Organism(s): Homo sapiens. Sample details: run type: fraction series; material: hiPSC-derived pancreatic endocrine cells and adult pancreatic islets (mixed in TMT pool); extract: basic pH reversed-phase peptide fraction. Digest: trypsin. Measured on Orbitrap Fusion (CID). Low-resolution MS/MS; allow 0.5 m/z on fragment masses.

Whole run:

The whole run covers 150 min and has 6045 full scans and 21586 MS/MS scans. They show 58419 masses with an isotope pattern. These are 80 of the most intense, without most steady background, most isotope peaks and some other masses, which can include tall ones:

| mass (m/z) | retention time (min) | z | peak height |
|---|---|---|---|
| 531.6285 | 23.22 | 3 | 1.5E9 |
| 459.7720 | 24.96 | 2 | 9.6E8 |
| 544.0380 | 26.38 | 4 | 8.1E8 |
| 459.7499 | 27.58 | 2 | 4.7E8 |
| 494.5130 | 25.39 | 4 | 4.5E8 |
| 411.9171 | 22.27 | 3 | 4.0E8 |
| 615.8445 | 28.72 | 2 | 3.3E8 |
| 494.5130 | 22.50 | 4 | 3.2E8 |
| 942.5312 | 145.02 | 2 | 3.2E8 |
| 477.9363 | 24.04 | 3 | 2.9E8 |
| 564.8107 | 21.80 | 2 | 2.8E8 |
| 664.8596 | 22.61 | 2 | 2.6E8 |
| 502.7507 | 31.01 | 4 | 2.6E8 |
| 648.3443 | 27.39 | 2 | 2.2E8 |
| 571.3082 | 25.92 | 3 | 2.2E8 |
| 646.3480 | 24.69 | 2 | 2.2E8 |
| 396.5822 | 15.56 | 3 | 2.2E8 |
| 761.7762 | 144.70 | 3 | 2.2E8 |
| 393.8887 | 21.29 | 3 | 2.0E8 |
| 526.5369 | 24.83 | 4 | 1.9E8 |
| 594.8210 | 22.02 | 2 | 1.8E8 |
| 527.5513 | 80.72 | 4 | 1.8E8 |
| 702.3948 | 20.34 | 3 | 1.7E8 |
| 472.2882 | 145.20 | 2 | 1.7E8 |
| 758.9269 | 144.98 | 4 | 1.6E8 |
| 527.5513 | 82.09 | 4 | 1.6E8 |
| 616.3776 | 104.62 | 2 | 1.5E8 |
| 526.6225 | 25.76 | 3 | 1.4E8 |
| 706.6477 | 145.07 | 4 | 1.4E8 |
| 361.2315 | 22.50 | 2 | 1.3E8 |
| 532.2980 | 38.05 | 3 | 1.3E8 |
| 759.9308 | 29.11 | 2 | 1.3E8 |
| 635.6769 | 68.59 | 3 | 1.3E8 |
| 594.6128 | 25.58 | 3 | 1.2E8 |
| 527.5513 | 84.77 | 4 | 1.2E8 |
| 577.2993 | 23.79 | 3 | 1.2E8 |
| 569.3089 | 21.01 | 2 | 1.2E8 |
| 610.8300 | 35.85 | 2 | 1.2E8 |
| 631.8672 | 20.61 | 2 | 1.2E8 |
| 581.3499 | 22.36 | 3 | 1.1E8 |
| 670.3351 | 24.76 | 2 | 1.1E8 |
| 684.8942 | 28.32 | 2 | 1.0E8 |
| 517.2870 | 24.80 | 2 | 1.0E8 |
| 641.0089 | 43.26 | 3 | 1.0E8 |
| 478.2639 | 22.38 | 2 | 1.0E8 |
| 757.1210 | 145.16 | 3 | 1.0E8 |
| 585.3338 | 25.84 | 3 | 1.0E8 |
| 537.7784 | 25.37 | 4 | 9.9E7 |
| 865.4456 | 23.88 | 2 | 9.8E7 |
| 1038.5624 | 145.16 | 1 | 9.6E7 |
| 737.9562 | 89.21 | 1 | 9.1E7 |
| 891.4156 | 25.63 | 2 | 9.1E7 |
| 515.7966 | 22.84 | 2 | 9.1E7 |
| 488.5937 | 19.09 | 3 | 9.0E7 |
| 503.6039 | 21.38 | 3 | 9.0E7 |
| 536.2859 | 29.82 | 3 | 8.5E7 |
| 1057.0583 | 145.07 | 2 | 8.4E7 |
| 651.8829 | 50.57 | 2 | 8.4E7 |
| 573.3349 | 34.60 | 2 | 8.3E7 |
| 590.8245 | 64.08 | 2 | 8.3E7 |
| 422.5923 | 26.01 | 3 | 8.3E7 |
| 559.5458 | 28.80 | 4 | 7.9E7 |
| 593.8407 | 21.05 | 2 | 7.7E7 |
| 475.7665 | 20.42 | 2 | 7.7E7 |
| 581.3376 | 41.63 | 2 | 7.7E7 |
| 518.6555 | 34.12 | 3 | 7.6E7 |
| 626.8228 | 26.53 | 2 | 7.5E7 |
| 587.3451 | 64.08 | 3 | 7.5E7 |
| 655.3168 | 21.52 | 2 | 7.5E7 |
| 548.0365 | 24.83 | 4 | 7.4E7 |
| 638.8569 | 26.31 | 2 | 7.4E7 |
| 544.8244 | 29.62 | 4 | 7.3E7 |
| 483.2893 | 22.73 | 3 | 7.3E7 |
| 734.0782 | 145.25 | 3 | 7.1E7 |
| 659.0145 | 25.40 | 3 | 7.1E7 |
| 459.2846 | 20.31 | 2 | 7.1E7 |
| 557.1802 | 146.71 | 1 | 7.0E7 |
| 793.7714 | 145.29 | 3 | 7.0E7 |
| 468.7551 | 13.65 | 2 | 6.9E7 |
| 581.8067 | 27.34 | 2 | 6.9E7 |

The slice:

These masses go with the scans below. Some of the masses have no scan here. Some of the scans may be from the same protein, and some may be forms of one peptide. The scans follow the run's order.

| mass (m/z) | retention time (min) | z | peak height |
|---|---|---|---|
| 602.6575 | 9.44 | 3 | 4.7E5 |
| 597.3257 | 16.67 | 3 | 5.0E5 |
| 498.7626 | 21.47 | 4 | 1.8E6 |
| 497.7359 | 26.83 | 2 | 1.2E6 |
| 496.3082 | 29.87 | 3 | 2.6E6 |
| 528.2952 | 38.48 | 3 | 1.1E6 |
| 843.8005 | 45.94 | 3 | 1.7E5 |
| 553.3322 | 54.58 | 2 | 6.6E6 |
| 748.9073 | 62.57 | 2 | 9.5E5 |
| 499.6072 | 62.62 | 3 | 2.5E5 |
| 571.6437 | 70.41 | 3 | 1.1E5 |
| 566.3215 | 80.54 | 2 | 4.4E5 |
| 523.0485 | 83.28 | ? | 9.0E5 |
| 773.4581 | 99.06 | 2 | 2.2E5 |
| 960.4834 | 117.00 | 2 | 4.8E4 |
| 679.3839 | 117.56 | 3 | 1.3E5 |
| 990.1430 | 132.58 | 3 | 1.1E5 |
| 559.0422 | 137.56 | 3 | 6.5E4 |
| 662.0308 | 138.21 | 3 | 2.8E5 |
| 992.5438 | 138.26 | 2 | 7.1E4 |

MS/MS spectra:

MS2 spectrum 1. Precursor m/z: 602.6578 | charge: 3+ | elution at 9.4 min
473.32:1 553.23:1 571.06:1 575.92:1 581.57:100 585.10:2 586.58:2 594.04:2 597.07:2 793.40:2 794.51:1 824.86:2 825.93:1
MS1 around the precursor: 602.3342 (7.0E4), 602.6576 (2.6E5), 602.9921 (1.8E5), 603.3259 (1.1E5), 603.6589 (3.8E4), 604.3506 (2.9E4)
Likeliest peptide: [+229.1629]-GEEASQAQM[+15.9949]RPK[+229.1629]
Probability: 60%
Source protein: Dystonin (DST, Q03001), if the peptide is right
Fragment ions:
597.07 prec-H2O 3+

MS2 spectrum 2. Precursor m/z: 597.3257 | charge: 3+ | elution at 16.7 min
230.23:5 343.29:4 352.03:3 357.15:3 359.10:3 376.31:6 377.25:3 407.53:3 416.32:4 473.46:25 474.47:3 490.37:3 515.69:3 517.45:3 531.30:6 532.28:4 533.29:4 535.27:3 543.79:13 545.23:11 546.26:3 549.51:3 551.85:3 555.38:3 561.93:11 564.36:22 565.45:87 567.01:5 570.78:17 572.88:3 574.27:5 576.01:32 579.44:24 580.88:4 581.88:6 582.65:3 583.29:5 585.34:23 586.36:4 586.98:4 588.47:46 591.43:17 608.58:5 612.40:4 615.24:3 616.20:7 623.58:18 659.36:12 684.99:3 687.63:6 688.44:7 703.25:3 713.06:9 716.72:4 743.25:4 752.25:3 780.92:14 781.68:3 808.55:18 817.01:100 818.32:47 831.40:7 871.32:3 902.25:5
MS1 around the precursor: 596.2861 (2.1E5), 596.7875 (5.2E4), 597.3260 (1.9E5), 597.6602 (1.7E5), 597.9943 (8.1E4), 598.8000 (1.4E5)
Likeliest peptide: [+229.1629]-GEEASQAQMRPK[+229.1629]
Probability: 99%
Source protein: Dystonin (DST, Q03001)
Fragment ions:
376.31 y_1
473.46 y_2
474.47 y_2 isotope
545.23 b_3
546.26 b_3 isotope
591.43 prec-H2O 3+
616.20 b_4
623.58 y_9 2+
659.36 b_10 2+
703.25 b_5
831.40 b_6

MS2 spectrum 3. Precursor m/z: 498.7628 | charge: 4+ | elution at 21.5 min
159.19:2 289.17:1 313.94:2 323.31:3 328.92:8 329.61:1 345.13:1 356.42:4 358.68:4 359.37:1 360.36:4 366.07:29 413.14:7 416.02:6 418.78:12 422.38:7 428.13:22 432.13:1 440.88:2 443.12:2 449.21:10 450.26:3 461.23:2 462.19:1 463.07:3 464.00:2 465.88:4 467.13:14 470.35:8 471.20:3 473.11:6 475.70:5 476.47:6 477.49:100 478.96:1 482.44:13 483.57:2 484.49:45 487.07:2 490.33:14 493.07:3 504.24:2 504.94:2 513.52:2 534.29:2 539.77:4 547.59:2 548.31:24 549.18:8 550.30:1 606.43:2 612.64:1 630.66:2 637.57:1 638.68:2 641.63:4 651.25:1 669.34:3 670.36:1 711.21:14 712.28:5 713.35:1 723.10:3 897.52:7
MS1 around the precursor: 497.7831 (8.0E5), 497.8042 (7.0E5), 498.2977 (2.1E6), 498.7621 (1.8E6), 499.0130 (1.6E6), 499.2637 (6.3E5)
Likeliest peptide: [+229.1629]-K[+229.1629]ENHQWYVC[+57.0215]NR
Probability: 99%
Source protein: Protein-L-histidine N-pros-methyltransferase (METTL9, Q9H1A3)
Fragment ions:
356.42 y_5 2+
366.07 b_5 3+
428.13 b_6 3+
449.21 y_3
450.26 y_3 isotope
482.44 b_7 3+
484.49 b_4 2+
513.52 y_7 2+
548.31 y_4
549.18 y_4 isotope
641.63 b_6 2+
711.21 y_5
712.28 y_5 isotope
723.10 b_7 2+
897.52 y_6

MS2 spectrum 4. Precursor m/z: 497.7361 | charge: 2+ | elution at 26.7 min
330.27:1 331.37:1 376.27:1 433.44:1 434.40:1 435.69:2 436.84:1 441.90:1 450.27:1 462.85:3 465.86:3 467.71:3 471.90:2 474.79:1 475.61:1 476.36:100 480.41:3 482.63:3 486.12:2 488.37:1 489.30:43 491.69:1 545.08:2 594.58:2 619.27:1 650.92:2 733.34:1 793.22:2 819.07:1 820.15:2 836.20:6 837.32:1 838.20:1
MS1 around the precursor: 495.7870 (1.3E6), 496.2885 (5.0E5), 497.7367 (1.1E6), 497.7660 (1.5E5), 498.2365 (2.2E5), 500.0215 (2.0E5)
Likeliest peptide: [+42.0106]-M[+15.9949]ADFLPSR
Probability: 90%
Source protein: Guanine nucleotide-binding protein subunit alpha-13 (GNA13, Q14344)
Fragment ions: no assignments

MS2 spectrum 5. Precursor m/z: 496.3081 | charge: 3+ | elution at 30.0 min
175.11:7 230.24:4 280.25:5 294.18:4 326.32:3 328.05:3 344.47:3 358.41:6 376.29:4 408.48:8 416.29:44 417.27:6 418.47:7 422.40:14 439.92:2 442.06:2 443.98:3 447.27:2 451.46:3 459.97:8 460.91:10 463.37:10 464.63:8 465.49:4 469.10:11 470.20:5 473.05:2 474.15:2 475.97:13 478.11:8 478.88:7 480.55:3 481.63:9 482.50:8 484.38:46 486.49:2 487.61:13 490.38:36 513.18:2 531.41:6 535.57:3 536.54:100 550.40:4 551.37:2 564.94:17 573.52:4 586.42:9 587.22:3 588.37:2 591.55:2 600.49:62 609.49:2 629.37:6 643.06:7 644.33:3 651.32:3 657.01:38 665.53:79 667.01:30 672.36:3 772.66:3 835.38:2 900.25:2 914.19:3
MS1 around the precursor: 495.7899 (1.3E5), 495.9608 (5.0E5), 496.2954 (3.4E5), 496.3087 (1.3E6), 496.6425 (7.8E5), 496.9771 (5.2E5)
Likeliest peptide: [+229.1629]-K[+229.1629]QQLDGALR
Probability: 99%
Source protein: Dystonin (DST, Q03001)
Fragment ions:
175.11 y_1
416.29 y_4
417.27 y_4 isotope
422.40 b_3 2+
490.38 prec-H2O 3+
531.41 y_5
536.54 b_5 2+
564.94 b_6 2+
600.49 b_7 2+
644.33 y_6
657.01 b_8 2+

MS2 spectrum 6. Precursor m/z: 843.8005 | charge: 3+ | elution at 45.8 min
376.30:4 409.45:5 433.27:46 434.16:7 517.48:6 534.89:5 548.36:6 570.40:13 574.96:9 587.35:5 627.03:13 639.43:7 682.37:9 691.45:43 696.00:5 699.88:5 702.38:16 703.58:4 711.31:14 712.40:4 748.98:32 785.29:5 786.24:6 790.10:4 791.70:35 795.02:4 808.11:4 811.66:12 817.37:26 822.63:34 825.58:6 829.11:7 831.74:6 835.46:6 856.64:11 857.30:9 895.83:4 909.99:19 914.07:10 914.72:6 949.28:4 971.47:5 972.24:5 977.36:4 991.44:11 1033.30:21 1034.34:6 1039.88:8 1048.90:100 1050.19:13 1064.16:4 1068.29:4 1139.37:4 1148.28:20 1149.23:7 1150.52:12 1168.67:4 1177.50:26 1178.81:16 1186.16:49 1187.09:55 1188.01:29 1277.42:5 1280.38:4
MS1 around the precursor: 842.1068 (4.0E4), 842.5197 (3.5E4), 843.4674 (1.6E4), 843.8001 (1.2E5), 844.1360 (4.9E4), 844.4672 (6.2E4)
Likeliest peptide: [+229.1629]-K[+229.1629]DDTDDEIAK[+229.1629]YDGK[+229.1629]
Probability: 99%
Source protein: Calnexin (CANX, P27824)
Fragment ions:
376.30 y_1
433.27 y_2
434.16 y_2 isotope
534.89 y_5 2+
548.36 y_3
570.40 y_6 2+
574.96 b_6 2+
587.35 b_1
627.03 y_7 2+
639.43 b_7 2+
682.37 y_8-H2O 2+
691.45 y_8 2+
696.00 b_8 2+
702.38 b_2
711.31 y_4
712.40 y_4 isotope
748.98 y_9 2+
817.37 b_3
856.64 y_11 2+
909.99 b_10 2+
991.44 b_11 2+
1048.90 b_12 2+
1277.42 b_7

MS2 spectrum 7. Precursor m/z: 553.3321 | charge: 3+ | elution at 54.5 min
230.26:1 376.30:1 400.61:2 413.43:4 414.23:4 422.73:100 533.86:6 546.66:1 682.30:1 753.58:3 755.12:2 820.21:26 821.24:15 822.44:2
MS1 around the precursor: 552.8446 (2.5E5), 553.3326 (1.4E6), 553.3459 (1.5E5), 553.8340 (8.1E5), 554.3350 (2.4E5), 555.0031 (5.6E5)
Likeliest peptide: no peptide assigned

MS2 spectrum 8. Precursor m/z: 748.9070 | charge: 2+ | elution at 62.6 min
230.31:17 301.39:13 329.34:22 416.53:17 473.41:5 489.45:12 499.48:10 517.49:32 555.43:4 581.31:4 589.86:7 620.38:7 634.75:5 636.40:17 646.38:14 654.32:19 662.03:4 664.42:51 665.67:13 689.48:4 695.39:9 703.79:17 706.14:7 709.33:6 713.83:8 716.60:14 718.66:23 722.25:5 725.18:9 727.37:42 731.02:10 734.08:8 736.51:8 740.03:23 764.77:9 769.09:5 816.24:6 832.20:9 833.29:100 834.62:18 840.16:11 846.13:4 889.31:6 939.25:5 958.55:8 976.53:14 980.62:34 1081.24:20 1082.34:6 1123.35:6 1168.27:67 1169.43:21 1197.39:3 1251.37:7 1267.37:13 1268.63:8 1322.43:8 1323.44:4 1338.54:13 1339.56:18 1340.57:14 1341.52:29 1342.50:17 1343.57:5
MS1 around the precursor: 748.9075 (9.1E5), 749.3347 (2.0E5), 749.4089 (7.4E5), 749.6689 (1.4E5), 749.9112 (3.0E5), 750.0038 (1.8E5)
Likeliest peptide: [+229.1629]-VSTFPAGSFQAR
Probability: 99%
Source protein: Nectin-4 (NECTIN4, Q96NY8)
Fragment ions:
301.39 a_1
329.34 b_1
416.53 b_2
489.45 a_3
499.48 b_3-H2O
517.49 b_3
636.40 a_4
646.38 b_4-H2O
664.42 b_4
736.51 y_7
740.03 prec-H2O 2+
833.29 y_8
958.55 b_8-H2O
976.53 b_8
980.62 y_9
1168.27 y_11
1169.43 y_11 isotope

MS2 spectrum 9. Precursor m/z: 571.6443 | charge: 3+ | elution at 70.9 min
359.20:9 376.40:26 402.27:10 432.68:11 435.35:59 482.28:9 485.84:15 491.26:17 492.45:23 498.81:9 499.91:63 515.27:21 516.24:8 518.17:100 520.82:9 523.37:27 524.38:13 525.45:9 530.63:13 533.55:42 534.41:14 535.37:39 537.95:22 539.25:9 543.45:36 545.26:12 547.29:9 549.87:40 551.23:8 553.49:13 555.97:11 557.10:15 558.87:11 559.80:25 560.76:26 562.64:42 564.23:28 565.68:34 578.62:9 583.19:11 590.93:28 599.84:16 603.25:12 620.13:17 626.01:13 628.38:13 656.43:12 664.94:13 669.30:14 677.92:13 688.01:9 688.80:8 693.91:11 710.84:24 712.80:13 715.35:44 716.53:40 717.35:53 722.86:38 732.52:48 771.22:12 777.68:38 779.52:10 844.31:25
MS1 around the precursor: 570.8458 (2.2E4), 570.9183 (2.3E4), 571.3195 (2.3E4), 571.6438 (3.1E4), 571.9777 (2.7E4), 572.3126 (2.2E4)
Likeliest peptide: [+229.1629]-EPFEHESLLLNR
Probability: 99%
Source protein: Helicase ARIP4 (RAD54L2, Q9Y4B4)
Fragment ions:
359.20 b_1
402.27 y_3
435.35 b_5 2+
499.91 b_6 2+
515.27 y_4
516.24 y_4 isotope
543.45 b_7 2+
555.97 y_9 2+
565.68 prec-H2O 3+
599.84 b_8 2+
603.25 b_3
628.38 y_5
656.43 b_9 2+
677.92 y_11 2+
712.80 b_10 2+
715.35 y_6
844.31 y_7

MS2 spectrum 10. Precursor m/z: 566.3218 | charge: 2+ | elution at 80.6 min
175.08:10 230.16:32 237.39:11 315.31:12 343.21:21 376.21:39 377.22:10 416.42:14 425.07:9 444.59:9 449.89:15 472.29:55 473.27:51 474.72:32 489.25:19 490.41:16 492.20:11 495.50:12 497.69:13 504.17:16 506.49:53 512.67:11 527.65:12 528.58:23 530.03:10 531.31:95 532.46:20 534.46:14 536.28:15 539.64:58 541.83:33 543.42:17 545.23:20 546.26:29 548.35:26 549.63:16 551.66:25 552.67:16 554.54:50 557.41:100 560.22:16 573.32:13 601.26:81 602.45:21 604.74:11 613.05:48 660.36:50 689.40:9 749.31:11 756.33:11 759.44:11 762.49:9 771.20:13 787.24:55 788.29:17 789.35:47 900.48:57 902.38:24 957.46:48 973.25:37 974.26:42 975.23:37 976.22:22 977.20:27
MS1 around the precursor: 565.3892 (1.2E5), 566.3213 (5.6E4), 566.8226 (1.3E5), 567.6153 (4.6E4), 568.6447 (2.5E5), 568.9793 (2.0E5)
Likeliest peptide: [+229.1629]-LEEWLGR
Probability: 90%
Also possible: [+229.1629]-IEEWIGR 5%
Leucine and isoleucine cannot be told apart here.
Source protein: Methionine--tRNA ligase, cytoplasmic (MARS1, P56192) (or a close relative)
Fragment ions for the first candidate:
175.08 y_1
315.31 a_1
343.21 b_1
472.29 b_2
531.31 y_4
532.46 y_4 isotope
557.41 prec-H2O 2+
573.32 a_3
601.26 b_3
602.45 b_3 isotope
660.36 y_5
759.44 a_4
787.24 b_4
788.29 b_4 isotope
789.35 y_6
900.48 b_5
957.46 b_6

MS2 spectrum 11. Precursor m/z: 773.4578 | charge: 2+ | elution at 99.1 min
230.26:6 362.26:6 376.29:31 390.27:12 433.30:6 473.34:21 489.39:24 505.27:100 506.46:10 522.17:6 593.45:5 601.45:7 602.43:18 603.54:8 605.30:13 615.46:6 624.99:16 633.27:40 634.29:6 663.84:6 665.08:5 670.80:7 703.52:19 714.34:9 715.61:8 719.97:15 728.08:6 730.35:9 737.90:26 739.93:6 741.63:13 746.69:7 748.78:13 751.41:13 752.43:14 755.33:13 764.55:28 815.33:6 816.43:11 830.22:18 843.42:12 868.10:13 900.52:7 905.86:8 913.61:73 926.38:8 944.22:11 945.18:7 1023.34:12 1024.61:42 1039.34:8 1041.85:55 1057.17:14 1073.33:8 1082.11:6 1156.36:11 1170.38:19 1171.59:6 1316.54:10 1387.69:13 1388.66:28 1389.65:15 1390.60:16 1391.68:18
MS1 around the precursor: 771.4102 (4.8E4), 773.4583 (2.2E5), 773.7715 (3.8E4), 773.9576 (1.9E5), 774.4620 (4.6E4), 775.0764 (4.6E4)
Likeliest peptide: [+229.1629]-C[+57.0215]DQPLTLLK[+229.1629]
Probability: 99%
Source protein: Protein-L-histidine N-pros-methyltransferase (METTL9, Q9H1A3)
Fragment ions:
362.26 a_1
376.29 y_1
390.27 b_1
489.39 y_2
505.27 b_2
506.46 b_2 isotope
602.43 y_3
603.54 y_3 isotope
605.30 a_3
633.27 b_3
634.29 b_3 isotope
703.52 y_4
730.35 b_4
764.55 prec-H2O 2+
815.33 a_5
816.43 y_5
843.42 b_5
913.61 y_6
926.38 b_6-H2O
1041.85 y_7

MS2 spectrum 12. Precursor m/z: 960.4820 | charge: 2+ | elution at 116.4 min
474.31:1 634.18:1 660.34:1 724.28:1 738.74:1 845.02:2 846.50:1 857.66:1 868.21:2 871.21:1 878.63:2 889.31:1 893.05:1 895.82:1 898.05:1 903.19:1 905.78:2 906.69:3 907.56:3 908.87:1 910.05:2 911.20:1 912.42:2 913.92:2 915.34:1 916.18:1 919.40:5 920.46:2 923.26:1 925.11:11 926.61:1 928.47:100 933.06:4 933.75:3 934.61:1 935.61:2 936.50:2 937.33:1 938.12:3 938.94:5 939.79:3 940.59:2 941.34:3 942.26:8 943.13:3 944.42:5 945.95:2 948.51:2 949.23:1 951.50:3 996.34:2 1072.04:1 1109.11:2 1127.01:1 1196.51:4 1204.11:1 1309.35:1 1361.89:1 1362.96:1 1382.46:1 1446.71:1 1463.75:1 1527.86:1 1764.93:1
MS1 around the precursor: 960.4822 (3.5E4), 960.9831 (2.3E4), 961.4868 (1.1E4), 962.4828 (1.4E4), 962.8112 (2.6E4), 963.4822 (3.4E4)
Likeliest peptide: [+229.1629]-YM[+15.9949]ALSLQSFC[+57.0215]PTTR
Probability: 90%
Source protein: AMP deaminase 2 (AMPD2, Q01433)
Fragment ions:
951.50 prec-H2O 2+
996.34 y_8
1196.51 y_10

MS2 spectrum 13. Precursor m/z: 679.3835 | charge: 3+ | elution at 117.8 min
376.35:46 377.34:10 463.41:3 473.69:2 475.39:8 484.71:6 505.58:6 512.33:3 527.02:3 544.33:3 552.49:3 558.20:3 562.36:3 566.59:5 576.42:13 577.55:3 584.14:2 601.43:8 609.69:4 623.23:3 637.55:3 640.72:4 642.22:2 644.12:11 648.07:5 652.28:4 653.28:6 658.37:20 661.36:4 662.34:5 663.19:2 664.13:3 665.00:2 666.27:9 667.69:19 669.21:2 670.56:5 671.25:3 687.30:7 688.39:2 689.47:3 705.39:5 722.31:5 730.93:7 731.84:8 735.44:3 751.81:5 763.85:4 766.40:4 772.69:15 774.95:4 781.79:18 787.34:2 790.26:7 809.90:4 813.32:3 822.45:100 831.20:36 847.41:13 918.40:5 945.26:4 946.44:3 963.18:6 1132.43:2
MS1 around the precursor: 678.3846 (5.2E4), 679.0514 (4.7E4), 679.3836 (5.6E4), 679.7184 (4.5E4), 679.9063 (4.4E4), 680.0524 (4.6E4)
Likeliest peptide: [+229.1629]-LASM[+15.9949]SPIGTDLETVK[+229.1629]
Probability: 99%
Source protein: Dystonin (DST, Q03001)
Fragment ions:
376.35 y_1
377.34 y_1 isotope
475.39 y_2
576.42 y_3
577.55 y_3 isotope
666.27 b_11 2+
705.39 y_4
735.44 b_5
772.69 b_13-H2O 2+
781.79 b_13 2+
831.20 b_14 2+
847.41 y_14 2+

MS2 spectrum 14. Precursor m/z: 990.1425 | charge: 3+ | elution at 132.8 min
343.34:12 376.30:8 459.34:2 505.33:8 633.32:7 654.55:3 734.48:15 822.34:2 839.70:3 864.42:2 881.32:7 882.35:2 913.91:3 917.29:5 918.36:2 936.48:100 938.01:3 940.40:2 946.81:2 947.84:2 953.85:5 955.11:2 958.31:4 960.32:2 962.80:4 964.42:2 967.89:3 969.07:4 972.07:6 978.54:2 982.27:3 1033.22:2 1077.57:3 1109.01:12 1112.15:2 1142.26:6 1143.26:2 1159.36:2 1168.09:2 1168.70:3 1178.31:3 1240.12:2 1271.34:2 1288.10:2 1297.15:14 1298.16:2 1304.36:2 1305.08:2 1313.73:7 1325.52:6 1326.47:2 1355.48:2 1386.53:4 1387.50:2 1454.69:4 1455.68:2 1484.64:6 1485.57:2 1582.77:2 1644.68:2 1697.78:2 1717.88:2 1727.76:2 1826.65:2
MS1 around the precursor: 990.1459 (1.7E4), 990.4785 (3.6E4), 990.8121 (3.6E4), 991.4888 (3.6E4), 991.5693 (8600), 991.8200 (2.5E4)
Likeliest peptide: [+229.1629]-LPPPPGEC[+57.0215]TFEQDEC[+57.0215]TFTQEK[+229.1629]
Probability: 99%
Source protein: MAM domain-containing protein 2 (MAMDC2, Q7Z304)
Fragment ions:
343.34 b_1
376.30 y_1
505.33 y_2
633.32 y_3
734.48 y_4
822.34 y_11 2+
881.32 y_5
882.35 y_5 isotope
913.91 b_14 2+
1077.57 b_8
1109.01 b_17-H2O 2+
1288.10 b_20-H2O 2+
1297.15 b_20 2+
1313.73 y_20 2+
1325.52 b_10
1326.47 b_10 isotope
1386.53 y_9
1387.50 y_9 isotope
1454.69 b_11
1455.68 b_11 isotope
1582.77 b_12
1697.78 b_13

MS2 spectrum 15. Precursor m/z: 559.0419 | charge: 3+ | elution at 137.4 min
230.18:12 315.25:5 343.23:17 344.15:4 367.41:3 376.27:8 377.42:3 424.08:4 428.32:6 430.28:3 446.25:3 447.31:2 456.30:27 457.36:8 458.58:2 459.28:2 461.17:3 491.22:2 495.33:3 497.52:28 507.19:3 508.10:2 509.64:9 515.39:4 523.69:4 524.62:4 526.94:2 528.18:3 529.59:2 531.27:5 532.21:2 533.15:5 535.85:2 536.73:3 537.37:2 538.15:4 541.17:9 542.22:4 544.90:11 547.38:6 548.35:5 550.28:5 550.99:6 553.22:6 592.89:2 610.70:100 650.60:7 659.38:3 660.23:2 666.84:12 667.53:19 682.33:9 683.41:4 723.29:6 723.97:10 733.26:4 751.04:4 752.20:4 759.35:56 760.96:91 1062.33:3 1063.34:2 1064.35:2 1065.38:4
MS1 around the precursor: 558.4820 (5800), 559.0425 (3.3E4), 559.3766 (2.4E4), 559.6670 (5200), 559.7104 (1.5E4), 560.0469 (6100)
Likeliest peptide: [+229.1629]-LIPEFIK[+229.1629]K[+229.1629]
Probability: 99%
Source protein: Raftlin (RFTN1, Q14699)
Fragment ions:
315.25 a_1
343.23 b_1
376.27 y_1
377.42 y_1 isotope
428.32 a_2
456.30 b_2
457.36 b_2 isotope
497.52 y_4 2+
610.70 y_6 2+
666.84 y_7 2+
682.33 b_4
683.41 b_4 isotope

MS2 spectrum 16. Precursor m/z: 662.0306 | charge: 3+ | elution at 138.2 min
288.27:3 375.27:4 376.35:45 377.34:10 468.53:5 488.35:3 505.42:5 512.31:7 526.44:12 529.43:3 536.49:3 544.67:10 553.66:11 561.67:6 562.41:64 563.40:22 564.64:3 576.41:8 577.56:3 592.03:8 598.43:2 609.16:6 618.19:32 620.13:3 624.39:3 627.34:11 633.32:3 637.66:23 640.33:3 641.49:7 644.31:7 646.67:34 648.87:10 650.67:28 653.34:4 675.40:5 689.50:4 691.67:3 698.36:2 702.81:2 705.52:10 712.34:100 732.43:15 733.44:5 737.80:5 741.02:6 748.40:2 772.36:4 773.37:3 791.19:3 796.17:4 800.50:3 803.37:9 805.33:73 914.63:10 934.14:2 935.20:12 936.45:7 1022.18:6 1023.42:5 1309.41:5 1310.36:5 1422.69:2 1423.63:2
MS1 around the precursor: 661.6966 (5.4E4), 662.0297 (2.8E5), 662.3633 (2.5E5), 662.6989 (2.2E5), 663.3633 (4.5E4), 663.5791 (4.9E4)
Likeliest peptide: [+229.1629]-LSVQDYSTEGLWK[+229.1629]
Probability: 99%
Source protein: Dystonin (DST, Q03001)
Fragment ions:
376.35 y_1
377.34 y_1 isotope
529.43 b_3
562.41 y_2
563.40 y_2 isotope
618.19 b_9-H2O 2+
640.33 b_4-NH3
646.67 b_10-H2O 2+
675.40 y_3
712.34 b_11 2+
732.43 y_4
733.44 y_4 isotope
772.36 b_5
773.37 b_5 isotope
805.33 b_12 2+
1422.69 b_11
1423.63 b_11 isotope

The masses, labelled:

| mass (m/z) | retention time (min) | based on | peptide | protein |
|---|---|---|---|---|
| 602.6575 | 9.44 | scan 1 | [+229.1629]-GEEASQAQM[+15.9949]RPK[+229.1629] (uncertain) | DST, if the peptide is right |
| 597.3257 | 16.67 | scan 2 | [+229.1629]-GEEASQAQMRPK[+229.1629] | DST |
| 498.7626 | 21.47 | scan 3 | [+229.1629]-K[+229.1629]ENHQWYVC[+57.0215]NR | METTL9 |
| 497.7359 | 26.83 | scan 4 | [+42.0106]-M[+15.9949]ADFLPSR | GNA13 |
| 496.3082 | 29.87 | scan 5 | [+229.1629]-K[+229.1629]QQLDGALR | DST |
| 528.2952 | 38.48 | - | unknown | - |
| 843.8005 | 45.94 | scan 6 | [+229.1629]-K[+229.1629]DDTDDEIAK[+229.1629]YDGK[+229.1629] | CANX |
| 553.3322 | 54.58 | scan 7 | unknown | - |
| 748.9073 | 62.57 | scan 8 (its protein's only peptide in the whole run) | [+229.1629]-VSTFPAGSFQAR | NECTIN4 (rests on one peptide) |
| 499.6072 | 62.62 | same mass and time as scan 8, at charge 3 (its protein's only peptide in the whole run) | [+229.1629]-VSTFPAGSFQAR | NECTIN4 (rests on one peptide) |
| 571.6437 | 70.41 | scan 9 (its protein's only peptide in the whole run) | [+229.1629]-EPFEHESLLLNR | RAD54L2 (rests on one peptide) |
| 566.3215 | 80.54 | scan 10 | [+229.1629]-LEEWLGR | MARS1 (or a close relative) |
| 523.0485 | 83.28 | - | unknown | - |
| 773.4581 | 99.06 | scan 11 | [+229.1629]-C[+57.0215]DQPLTLLK[+229.1629] | METTL9 |
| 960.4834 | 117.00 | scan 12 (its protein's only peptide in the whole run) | [+229.1629]-YM[+15.9949]ALSLQSFC[+57.0215]PTTR | AMPD2 (rests on one peptide) |
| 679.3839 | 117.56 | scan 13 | [+229.1629]-LASM[+15.9949]SPIGTDLETVK[+229.1629] | DST |
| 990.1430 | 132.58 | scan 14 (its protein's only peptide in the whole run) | [+229.1629]-LPPPPGEC[+57.0215]TFEQDEC[+57.0215]TFTQEK[+229.1629] | MAMDC2 (rests on one peptide) |
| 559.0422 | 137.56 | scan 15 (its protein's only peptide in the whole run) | [+229.1629]-LIPEFIK[+229.1629]K[+229.1629] | RFTN1 (rests on one peptide) |
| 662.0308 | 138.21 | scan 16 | [+229.1629]-LSVQDYSTEGLWK[+229.1629] | DST |
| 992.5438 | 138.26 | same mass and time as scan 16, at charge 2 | [+229.1629]-LSVQDYSTEGLWK[+229.1629] | DST |

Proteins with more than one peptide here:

- Scans 2, 5, 13 and 16: 4 peptides of Dystonin (DST, Q03001). These scans cover residues 5636-5648, 5752-5763, 6290-6304 and 6478-6486 of its 7570 residues. Scan 1 may belong here too.
- Scans 3 and 11: 2 peptides of Protein-L-histidine N-pros-methyltransferase (METTL9, Q9H1A3). These scans cover residues 51-61 and 215-223 of its 318 residues.